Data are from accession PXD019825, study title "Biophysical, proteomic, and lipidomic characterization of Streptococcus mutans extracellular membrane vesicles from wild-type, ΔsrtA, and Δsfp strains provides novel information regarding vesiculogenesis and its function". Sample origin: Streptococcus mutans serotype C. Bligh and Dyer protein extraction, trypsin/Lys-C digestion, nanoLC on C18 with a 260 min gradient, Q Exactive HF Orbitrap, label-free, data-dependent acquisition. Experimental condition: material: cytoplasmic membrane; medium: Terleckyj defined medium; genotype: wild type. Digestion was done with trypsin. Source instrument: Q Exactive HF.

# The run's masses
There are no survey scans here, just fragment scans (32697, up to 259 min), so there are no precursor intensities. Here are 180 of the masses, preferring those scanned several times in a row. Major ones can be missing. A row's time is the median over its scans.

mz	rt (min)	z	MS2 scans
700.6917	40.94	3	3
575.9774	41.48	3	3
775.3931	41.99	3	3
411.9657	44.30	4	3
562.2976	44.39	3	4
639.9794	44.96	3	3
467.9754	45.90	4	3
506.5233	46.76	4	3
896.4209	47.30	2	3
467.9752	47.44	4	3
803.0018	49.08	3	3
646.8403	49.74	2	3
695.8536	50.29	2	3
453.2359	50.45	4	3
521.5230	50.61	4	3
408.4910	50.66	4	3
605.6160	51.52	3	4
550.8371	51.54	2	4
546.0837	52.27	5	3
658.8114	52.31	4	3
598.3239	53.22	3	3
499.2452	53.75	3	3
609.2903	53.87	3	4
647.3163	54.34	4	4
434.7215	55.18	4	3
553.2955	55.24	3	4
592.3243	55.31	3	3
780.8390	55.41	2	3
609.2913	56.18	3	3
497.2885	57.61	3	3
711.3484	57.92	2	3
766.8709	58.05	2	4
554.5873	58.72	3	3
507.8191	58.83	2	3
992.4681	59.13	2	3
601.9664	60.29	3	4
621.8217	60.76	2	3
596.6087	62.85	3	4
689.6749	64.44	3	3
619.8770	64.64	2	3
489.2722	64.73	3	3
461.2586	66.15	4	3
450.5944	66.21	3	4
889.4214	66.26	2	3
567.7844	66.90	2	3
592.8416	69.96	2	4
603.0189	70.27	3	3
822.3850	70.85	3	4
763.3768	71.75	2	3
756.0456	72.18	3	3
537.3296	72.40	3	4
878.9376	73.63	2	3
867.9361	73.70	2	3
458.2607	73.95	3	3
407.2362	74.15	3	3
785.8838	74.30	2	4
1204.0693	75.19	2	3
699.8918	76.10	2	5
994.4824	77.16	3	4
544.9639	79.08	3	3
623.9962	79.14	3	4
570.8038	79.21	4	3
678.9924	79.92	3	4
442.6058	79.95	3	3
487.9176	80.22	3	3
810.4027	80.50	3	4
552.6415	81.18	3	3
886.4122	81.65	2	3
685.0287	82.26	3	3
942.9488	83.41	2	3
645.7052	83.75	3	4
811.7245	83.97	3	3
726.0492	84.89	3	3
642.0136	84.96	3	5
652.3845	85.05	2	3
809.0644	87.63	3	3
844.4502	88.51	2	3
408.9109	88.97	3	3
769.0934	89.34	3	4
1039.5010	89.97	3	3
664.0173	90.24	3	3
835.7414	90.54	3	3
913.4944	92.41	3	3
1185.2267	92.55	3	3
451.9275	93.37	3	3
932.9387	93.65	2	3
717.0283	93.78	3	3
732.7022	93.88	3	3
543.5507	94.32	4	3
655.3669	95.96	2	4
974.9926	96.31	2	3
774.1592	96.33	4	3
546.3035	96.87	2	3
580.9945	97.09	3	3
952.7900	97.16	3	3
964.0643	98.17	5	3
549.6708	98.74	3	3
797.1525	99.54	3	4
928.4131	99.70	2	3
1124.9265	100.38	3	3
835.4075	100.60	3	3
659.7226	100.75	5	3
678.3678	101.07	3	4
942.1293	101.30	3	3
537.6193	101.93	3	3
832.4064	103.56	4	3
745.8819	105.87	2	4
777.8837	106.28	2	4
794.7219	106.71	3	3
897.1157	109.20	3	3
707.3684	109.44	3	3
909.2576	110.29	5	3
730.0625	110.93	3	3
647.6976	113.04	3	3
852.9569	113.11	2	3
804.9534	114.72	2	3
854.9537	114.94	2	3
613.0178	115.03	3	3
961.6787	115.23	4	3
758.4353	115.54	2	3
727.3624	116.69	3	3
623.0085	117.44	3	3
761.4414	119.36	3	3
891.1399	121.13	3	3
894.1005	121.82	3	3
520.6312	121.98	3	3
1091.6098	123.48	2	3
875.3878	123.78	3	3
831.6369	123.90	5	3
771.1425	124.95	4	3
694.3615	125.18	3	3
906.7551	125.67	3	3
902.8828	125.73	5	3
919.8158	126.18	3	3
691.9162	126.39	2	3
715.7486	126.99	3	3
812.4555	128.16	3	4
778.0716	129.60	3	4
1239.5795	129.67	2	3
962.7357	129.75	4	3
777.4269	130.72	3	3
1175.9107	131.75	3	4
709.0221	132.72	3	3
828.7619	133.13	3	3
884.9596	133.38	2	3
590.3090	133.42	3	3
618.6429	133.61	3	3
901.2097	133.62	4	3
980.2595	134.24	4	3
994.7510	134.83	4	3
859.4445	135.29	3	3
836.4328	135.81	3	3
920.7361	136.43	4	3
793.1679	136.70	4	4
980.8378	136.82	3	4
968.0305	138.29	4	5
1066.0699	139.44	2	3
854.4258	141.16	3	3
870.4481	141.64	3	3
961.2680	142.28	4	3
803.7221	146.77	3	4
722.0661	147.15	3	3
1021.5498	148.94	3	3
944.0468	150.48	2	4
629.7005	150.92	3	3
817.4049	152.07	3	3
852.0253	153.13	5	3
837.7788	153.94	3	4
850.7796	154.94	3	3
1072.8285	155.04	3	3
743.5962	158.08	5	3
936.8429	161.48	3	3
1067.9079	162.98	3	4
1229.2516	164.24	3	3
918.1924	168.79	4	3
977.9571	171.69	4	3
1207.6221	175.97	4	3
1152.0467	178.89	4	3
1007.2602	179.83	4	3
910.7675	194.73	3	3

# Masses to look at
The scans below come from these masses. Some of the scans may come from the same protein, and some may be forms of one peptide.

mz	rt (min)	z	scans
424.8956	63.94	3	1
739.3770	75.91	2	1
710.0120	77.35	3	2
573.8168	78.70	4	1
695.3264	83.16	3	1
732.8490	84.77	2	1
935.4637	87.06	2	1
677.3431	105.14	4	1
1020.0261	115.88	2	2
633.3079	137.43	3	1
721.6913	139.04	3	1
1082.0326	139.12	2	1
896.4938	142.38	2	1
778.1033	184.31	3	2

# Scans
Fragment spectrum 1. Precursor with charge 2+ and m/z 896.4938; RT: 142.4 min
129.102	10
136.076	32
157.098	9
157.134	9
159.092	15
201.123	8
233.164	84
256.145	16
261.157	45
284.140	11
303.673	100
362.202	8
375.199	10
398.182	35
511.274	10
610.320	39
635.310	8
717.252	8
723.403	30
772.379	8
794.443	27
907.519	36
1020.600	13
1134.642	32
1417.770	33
Interpretation: FINPWNILAITFTNK
Assignment confidence: 98%
Source protein: ATP-dependent DNA helicase (pcrA, A0AAX1K3J8)
Marked peaks:
129.102,y1-18
159.092,imm. W
233.164,a2
256.145,internal PW-28
261.157,b2
284.140,internal PW
362.202,y3
375.199,b3
398.182,internal NPW
610.320,y5
723.403,y6
772.379,b6
794.443,y7
907.519,y8
1020.600,y9
1134.642,y10
1417.770,y12

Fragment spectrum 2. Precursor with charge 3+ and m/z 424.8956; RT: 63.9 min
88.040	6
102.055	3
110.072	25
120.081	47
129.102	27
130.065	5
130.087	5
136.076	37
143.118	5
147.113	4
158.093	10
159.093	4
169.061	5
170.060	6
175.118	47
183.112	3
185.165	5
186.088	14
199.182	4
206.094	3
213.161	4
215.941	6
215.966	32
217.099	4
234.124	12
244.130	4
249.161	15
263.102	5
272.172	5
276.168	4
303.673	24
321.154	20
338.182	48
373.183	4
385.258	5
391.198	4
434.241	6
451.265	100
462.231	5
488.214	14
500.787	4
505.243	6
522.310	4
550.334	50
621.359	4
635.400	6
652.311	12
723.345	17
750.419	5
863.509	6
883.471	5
Interpretation: NFKDFAVLYR
Assignment confidence: 99%
Source protein: ATP-dependent DNA helicase (pcrA, A0AAX1K3J8)
Marked peaks:
88.040,imm. D
120.081,imm. F
136.076,imm. Y
158.093,y1-17
175.118,y1
185.165,internal VL-28
213.161,internal VL
234.124,a2
244.130,internal KD
263.102,internal DF
321.154,y2-17
338.182,y2
373.183,b3-17
391.198,internal FKD
434.241,y3-17
451.265,y3
462.231,internal KDFA
488.214,b4-17
505.243,b4
550.334,y4
652.311,b5
723.345,b6
883.471,y7

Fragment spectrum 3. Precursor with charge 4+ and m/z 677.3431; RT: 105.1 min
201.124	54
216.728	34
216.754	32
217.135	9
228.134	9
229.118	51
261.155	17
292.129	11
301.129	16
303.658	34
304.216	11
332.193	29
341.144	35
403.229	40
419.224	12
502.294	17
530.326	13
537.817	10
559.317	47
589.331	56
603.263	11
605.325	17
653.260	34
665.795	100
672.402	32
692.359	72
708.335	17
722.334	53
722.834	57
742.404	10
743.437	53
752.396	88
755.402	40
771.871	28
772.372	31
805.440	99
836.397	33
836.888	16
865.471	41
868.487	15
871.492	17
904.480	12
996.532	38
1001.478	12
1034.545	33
Interpretation: HYYAQTHVSQDLVEAVLYSVAAGGK
Assignment confidence: 99%
Source protein: Farnesyl diphosphate synthase (IGS65_005055, A0AAX1JZF5)
Marked peaks:
261.155,y3
301.129,b2
332.193,y4
403.229,y5
502.294,y6
589.331,y7
665.795,b11^2
722.334,b12^2
722.834,b12^2 M+1
752.396,y8
771.871,b13^2
772.372,b13^2 M+1
836.397,b14^2
865.471,y9

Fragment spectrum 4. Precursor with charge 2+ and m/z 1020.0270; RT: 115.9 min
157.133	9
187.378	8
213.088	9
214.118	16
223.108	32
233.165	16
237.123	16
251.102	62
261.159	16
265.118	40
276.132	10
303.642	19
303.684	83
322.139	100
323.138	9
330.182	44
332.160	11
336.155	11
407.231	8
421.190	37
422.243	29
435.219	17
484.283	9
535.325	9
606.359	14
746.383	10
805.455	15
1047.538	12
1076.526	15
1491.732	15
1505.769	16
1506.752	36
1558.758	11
Interpretation: SYAILEDSLNQAQAIFQK
Assignment confidence: 99%
Source protein: Farnesyl diphosphate synthase (IGS65_005055, A0AAX1JZF5)
Marked peaks:
223.108,a2
233.165,internal IF-28
251.102,b2
261.159,internal IF
276.132,internal FQ
322.139,b3
407.231,a4
422.243,y3
435.219,b4
535.325,y4
606.359,y5
746.383,y13^2
805.455,y7
1047.538,y9
1491.732,y13

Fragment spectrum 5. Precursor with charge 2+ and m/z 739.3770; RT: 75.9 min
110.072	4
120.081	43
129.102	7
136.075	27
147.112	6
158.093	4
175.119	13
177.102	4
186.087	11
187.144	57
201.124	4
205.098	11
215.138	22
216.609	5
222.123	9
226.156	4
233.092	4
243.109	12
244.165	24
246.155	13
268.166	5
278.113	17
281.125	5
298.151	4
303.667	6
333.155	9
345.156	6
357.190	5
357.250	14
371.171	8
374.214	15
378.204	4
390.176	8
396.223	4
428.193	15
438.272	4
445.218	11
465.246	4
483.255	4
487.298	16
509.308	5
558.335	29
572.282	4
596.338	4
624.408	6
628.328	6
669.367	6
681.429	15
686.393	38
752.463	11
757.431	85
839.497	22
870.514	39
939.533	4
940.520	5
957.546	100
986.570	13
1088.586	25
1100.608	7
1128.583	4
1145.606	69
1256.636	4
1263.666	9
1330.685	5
Interpretation: FGQGMSLAQALQAR
Assignment confidence: 90%
Source protein: ATP-dependent DNA helicase (pcrA, A0AAX1K3J8)
Marked peaks:
120.081,imm. F
158.093,y1-17
175.119,y1
177.102,a2
186.087,internal GQ
201.124,internal SL
205.098,b2
243.109,internal GQG
246.155,y2
333.155,b3
357.190,y3-17
374.214,y3
390.176,b4
487.298,y4
558.335,y5
628.328,y12-18^2
669.367,y6-17
686.393,y6
757.431,y7
870.514,y8
939.533,y9-18
940.520,y9-17
957.546,y9
1088.586,y10
1128.583,y11-17
1145.606,y11
1256.636,y12-17
1330.685,y13

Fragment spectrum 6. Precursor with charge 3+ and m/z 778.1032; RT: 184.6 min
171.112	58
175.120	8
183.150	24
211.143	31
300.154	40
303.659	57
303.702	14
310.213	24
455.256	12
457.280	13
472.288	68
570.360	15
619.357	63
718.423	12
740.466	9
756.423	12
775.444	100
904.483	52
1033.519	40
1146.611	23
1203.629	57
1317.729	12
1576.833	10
Interpretation: GLEFPIVFLIGLEEGVFPLSR
Assignment confidence: 99%
Source protein: ATP-dependent DNA helicase (pcrA, A0AAX1K3J8)
Marked peaks:
171.112,b2
175.120,y1
183.150,internal PI-28
211.143,internal PI
300.154,b3
310.213,internal PIV
455.256,y4-17
457.280,internal FPIV
472.288,y4
570.360,internal PIVFL
619.357,y5
718.423,y6
756.423,b7
775.444,y7
904.483,y8
1033.519,y9
1146.611,y10
1203.629,y11

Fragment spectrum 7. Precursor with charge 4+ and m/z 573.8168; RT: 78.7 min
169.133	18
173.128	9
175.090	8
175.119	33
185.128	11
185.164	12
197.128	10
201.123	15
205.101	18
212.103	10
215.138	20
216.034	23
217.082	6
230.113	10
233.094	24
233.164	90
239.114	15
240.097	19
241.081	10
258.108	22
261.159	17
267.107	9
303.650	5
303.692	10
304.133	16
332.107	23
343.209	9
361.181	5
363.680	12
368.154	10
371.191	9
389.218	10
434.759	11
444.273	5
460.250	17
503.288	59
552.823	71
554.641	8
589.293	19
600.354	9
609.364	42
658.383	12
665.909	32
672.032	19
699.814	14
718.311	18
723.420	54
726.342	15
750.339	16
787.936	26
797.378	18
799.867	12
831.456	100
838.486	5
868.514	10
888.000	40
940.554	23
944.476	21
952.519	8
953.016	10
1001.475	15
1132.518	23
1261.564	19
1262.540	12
Interpretation: FIQEISEDLLVHQGLARPAR
Assignment confidence: 99%
Source protein: ATP-dependent DNA helicase (pcrA, A0AAX1K3J8)
Marked peaks:
173.128,internal IS-28
175.119,y1
185.128,internal LA
201.123,internal IS
217.082,internal SE
230.113,internal QE-28
233.164,a2
240.097,internal QE-18
258.108,internal QE
261.159,b2
332.107,internal SED
343.209,y3
371.191,internal IQE
389.218,b3
434.759,y8^2
444.273,y12^3
503.288,y9^2
552.823,y10^2
554.641,y15^3
609.364,y11^2
665.909,y12^2
723.420,y13^2
787.936,y14^2
831.456,y15^2
868.514,y8
888.000,y16^2
952.519,y17^2
953.016,y17^2 M+1
Probable second peptide in the scan: SGMTMAIVTHEMGFAHEVADR [z=4] - y3 361.181, y4 460.250, y5 589.293, y9 1001.475, y10 1132.518, y11 1261.564

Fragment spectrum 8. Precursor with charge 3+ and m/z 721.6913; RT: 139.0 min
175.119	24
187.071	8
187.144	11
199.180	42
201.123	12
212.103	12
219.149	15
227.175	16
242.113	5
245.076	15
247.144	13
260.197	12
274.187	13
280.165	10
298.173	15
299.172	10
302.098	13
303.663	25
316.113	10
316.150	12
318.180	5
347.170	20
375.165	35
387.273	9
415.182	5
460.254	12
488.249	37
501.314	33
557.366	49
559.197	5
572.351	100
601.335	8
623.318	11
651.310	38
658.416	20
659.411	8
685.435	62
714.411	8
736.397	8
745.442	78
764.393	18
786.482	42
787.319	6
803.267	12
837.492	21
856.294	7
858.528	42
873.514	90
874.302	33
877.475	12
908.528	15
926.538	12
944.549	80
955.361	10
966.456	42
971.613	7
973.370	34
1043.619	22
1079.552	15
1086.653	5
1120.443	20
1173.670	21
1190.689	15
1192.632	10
Interpretation: ADDEQDEAVFVASTIANIVR
Assignment confidence: 99%
Source protein: ATP-dependent DNA helicase (pcrA, A0AAX1K3J8)
Marked peaks:
175.119,y1
187.071,b2
219.149,internal VF-28
245.076,internal DE
247.144,internal VF
274.187,y2
299.172,internal IAN
302.098,b3
316.113,internal DEA
318.180,internal AVF
387.273,y3
415.182,internal DEAV
501.314,y4
559.197,b5
572.351,y5
685.435,y6
786.482,y7
803.267,b7
856.294,b8-18
873.514,y8
874.302,b8
926.538,y9-18
944.549,y9
955.361,b9-18
973.370,b9
1043.619,y10
1120.443,b10
1173.670,y11-17
1190.689,y11
Probable second peptide in the scan: ILPGGYIYLSDLLSTPSILK [z=3] - b2 227.175, y2 260.197, y5 557.366, b6 601.335, y6 658.416, y7 745.442, y8 858.528, b8 877.475, y9 971.613

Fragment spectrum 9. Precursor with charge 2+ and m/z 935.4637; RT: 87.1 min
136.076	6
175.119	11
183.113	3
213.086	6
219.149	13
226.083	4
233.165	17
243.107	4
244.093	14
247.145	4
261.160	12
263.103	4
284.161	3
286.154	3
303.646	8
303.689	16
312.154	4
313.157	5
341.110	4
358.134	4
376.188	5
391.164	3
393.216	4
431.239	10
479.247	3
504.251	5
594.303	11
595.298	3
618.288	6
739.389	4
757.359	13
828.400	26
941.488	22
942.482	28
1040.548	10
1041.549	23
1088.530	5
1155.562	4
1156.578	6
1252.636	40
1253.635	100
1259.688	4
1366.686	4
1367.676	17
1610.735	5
Interpretation: LFDQNPDVLAYYQQR
Assignment confidence: 99%
Source protein: ATP-dependent DNA helicase (pcrA, A0AAX1K3J8)
Marked peaks:
136.076,imm. Y
175.119,y1
213.086,internal PD
233.165,a2
244.093,internal DQ
261.160,b2
263.103,internal FD
286.154,y2-17
312.154,internal PDV
358.134,internal DQN
376.188,b3
391.164,internal FDQ
431.239,y3
504.251,b4
594.303,y4
618.288,b5
757.359,y5
828.400,y6
941.488,y7
1040.548,y8
1155.562,y9
1252.636,y10
1366.686,y11

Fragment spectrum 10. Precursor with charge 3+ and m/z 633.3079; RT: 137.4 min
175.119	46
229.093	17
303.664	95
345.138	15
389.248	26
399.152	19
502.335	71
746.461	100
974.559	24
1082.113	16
Interpretation: QSEAMDFDDLIMLTLR
Assignment confidence: 90%
Source protein: ATP-dependent DNA helicase (pcrA, A0AAX1K3J8)
Marked peaks:
175.119,y1
345.138,b3
389.248,y3
399.152,b4-17
502.335,y4
746.461,y6
974.559,y8

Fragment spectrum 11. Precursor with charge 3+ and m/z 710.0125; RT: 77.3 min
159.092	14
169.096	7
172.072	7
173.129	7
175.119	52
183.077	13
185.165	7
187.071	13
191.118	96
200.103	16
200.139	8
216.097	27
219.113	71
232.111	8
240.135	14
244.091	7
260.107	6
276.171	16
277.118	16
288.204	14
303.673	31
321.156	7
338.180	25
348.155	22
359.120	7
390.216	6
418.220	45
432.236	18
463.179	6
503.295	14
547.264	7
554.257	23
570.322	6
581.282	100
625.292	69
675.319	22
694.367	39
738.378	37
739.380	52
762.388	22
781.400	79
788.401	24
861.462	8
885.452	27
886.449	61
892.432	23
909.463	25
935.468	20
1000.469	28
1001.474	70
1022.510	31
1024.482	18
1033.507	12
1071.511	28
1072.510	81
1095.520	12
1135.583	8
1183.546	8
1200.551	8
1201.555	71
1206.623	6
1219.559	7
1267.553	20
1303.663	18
Interpretation: FKNIC(+57.02)VVGDADQSIYGWR
Assignment confidence: 99%
Source protein: ATP-dependent DNA helicase (pcrA, A0AAX1K3J8)
Marked peaks:
159.092,imm. W
175.119,y1
187.071,internal DA
216.097,internal QS
232.111,internal C(+57.02)V-28
244.091,internal DQ
260.107,internal C(+57.02)V
276.171,b2
359.120,internal GDAD
390.216,b3
418.220,y3
503.295,b4
581.282,y4
625.292,y11-18^2
675.319,y12-17^2
694.367,y5
762.388,b6
781.400,y6
861.462,b7
892.432,y7-17
909.463,y7
1024.482,y8
1033.507,b9
1095.520,y9
1201.555,b11-18
1219.559,b11
1267.553,y11
Probable second peptide in the scan: AQEKIEKPALSFLQDAWR [z=3] - b2 200.103, y3 432.236, y4 547.264, b5 570.322, y6 788.401, y7 935.468, y8 1022.510, y9 1135.583, y10 1206.623

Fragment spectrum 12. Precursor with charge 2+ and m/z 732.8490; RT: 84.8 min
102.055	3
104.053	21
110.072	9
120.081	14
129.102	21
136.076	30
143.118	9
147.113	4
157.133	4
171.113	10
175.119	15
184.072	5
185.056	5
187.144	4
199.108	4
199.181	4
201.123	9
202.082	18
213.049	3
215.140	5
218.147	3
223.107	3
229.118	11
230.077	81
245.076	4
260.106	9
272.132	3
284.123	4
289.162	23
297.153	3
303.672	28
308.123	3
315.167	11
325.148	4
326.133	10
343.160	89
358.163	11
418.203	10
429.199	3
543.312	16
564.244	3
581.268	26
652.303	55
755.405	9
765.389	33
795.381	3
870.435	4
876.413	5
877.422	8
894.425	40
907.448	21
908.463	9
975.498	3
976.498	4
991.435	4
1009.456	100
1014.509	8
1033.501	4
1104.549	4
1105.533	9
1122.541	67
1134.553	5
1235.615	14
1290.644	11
Interpretation: NDLLDEIAYENR
Assignment confidence: 99%
Source protein: ATP-dependent DNA helicase (pcrA, A0AAX1K3J8)
Marked peaks:
102.055,imm. E
136.076,imm. Y
175.119,y1
201.123,internal DL-28
202.082,a2
213.049,b2-17
229.118,internal DL
230.077,b2
245.076,internal DE
272.132,y2-17
289.162,y2
315.167,a3
325.148,b3-18
326.133,b3-17
343.160,b3
358.163,internal LDE
418.203,y3
429.199,internal DEIA
564.244,y4-17
581.268,y4
652.303,y5
765.389,y6
795.381,b7-18
876.413,y7-18
894.425,y7
1009.456,y8
1122.541,y9
1235.615,y10

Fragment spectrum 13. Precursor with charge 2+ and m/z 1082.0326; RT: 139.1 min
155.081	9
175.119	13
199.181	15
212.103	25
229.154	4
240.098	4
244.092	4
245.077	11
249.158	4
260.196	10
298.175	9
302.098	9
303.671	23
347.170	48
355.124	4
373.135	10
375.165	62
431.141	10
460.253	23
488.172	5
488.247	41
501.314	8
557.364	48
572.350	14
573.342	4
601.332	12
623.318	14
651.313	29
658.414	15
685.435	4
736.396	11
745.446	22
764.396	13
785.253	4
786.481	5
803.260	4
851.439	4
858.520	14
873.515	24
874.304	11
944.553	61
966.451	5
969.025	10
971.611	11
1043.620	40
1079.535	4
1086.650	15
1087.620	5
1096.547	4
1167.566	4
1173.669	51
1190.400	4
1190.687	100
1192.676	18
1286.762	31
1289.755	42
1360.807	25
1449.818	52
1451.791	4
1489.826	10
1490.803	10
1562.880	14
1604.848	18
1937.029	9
Same neutral mass as scan 8, in a different charge state and at about the same time. The peaks in common include that scan's y4, y5, y6, y7, y8, y9, y10 and y11.
Interpretation: ADDEQDEAVFVASTIANIVR
Assignment confidence: 99%
Source protein: ATP-dependent DNA helicase (pcrA, A0AAX1K3J8)
Marked peaks:
175.119,y1
302.098,b3
355.124,internal DEQ-18
373.135,internal DEQ
431.141,b4
501.314,y4
572.350,y5
685.435,y6
785.253,b7-18
786.481,y7
803.260,b7
873.515,y8
874.304,b8
944.553,y9
1043.620,y10
1173.669,y11-17
1190.687,y11
1289.755,y12
1489.826,y14
1604.848,y15
Probable second peptide in the scan: ILPGGYIYLSDLLSTPSILK [z=2] - y2 260.196, y5 557.364, b6 601.332, y6 658.414, y7 745.446, y9 971.611, y12 1286.762, y13 1449.818

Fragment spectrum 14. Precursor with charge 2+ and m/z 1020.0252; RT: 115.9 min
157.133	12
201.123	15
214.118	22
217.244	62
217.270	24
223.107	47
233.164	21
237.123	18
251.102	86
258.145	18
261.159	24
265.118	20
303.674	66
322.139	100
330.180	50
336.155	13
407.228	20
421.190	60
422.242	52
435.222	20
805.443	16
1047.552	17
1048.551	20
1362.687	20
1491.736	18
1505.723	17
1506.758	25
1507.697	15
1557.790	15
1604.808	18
The same precursor as scan 4 and at about the same time. Shared peaks include that scan's b2, b3, b4, y3, y7, y9 and y13.
Interpretation: SYAILEDSLNQAQAIFQK
Assignment confidence: 90%
Source protein: Farnesyl diphosphate synthase (IGS65_005055, A0AAX1JZF5)
Marked peaks:
201.123,internal SL
223.107,a2
233.164,internal IF-28
251.102,b2
258.145,y2-17
261.159,internal IF
322.139,b3
407.228,a4
422.242,y3
435.222,b4
805.443,y7
1047.552,y9
1048.551,y9 M+1
1362.687,y12
1491.736,y13
1604.808,y14

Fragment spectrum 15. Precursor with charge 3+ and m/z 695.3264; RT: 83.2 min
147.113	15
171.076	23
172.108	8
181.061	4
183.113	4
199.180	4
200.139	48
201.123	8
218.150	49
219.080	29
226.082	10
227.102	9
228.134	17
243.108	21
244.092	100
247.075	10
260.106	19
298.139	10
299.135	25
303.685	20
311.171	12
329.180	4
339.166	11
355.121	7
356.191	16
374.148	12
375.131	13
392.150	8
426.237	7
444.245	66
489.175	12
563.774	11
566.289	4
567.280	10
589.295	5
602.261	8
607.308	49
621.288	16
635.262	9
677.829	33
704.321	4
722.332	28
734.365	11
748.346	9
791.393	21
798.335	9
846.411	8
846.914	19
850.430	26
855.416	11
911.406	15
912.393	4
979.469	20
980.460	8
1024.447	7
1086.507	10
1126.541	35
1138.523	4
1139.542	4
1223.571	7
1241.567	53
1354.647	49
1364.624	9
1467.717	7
Interpretation: GADMQNILDFEKDYPEAK
Assignment confidence: 99%
Source protein: ATP-dependent DNA helicase (pcrA, A0AAX1K3J8)
Marked peaks:
147.113,y1
200.139,y2-18
201.123,y2-17
218.150,y2
219.080,internal DM-28
226.082,b3-18
227.102,internal PE
228.134,internal NI
243.108,internal QN
244.092,b3
247.075,internal DM
260.106,internal MQ
298.139,internal PEA
329.180,y3-18
356.191,internal QNI
374.148,internal MQN
375.131,b4
426.237,y4-18
444.245,y4
489.175,internal DMQN
563.774,y9^2
589.295,y5-18
607.308,y5
621.288,y10^2
677.829,y11^2
704.321,y6-18
722.332,y6
734.365,y12^2
791.393,y13^2
846.411,y14-18^2
846.914,y14-17^2
850.430,y7
855.416,y14^2
979.469,y8
1126.541,y9
1241.567,y10
1354.647,y11

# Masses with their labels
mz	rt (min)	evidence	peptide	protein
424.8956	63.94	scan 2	NFKDFAVLYR	pcrA
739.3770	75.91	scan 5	FGQGMSLAQALQAR	pcrA
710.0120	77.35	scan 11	FKNIC(+57.02)VVGDADQSIYGWR	pcrA
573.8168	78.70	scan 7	FIQEISEDLLVHQGLARPAR	pcrA
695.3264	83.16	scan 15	GADMQNILDFEKDYPEAK	pcrA
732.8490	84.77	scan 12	NDLLDEIAYENR	pcrA
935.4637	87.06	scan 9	LFDQNPDVLAYYQQR	pcrA
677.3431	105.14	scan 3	HYYAQTHVSQDLVEAVLYSVAAGGK	Farnesyl diphosphate synthase (A0AAX1JZF5)
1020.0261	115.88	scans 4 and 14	SYAILEDSLNQAQAIFQK	Farnesyl diphosphate synthase (A0AAX1JZF5)
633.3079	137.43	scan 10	QSEAMDFDDLIMLTLR	pcrA
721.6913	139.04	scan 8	ADDEQDEAVFVASTIANIVR	pcrA
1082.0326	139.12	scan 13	ADDEQDEAVFVASTIANIVR	pcrA
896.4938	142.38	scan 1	FINPWNILAITFTNK	pcrA
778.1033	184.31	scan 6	GLEFPIVFLIGLEEGVFPLSR	pcrA

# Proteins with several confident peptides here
- Scans 1, 2, 5, 6, 7, 8, 9, 10, 11, 12, 13 and 15: 11 peptides of ATP-dependent DNA helicase (pcrA, A0AAX1K3J8). These scans cover residues 49-63, 148-159, 181-211, 238-273, 321-340, 345-354, 567-587, 635-654 and 669-682 of its 758 residues.
- Scans 3, 4 and 14: 2 peptides of Farnesyl diphosphate synthase (IGS65_005055, A0AAX1JZF5). These scans cover residues 14-38 and 249-266 of its 289 residues.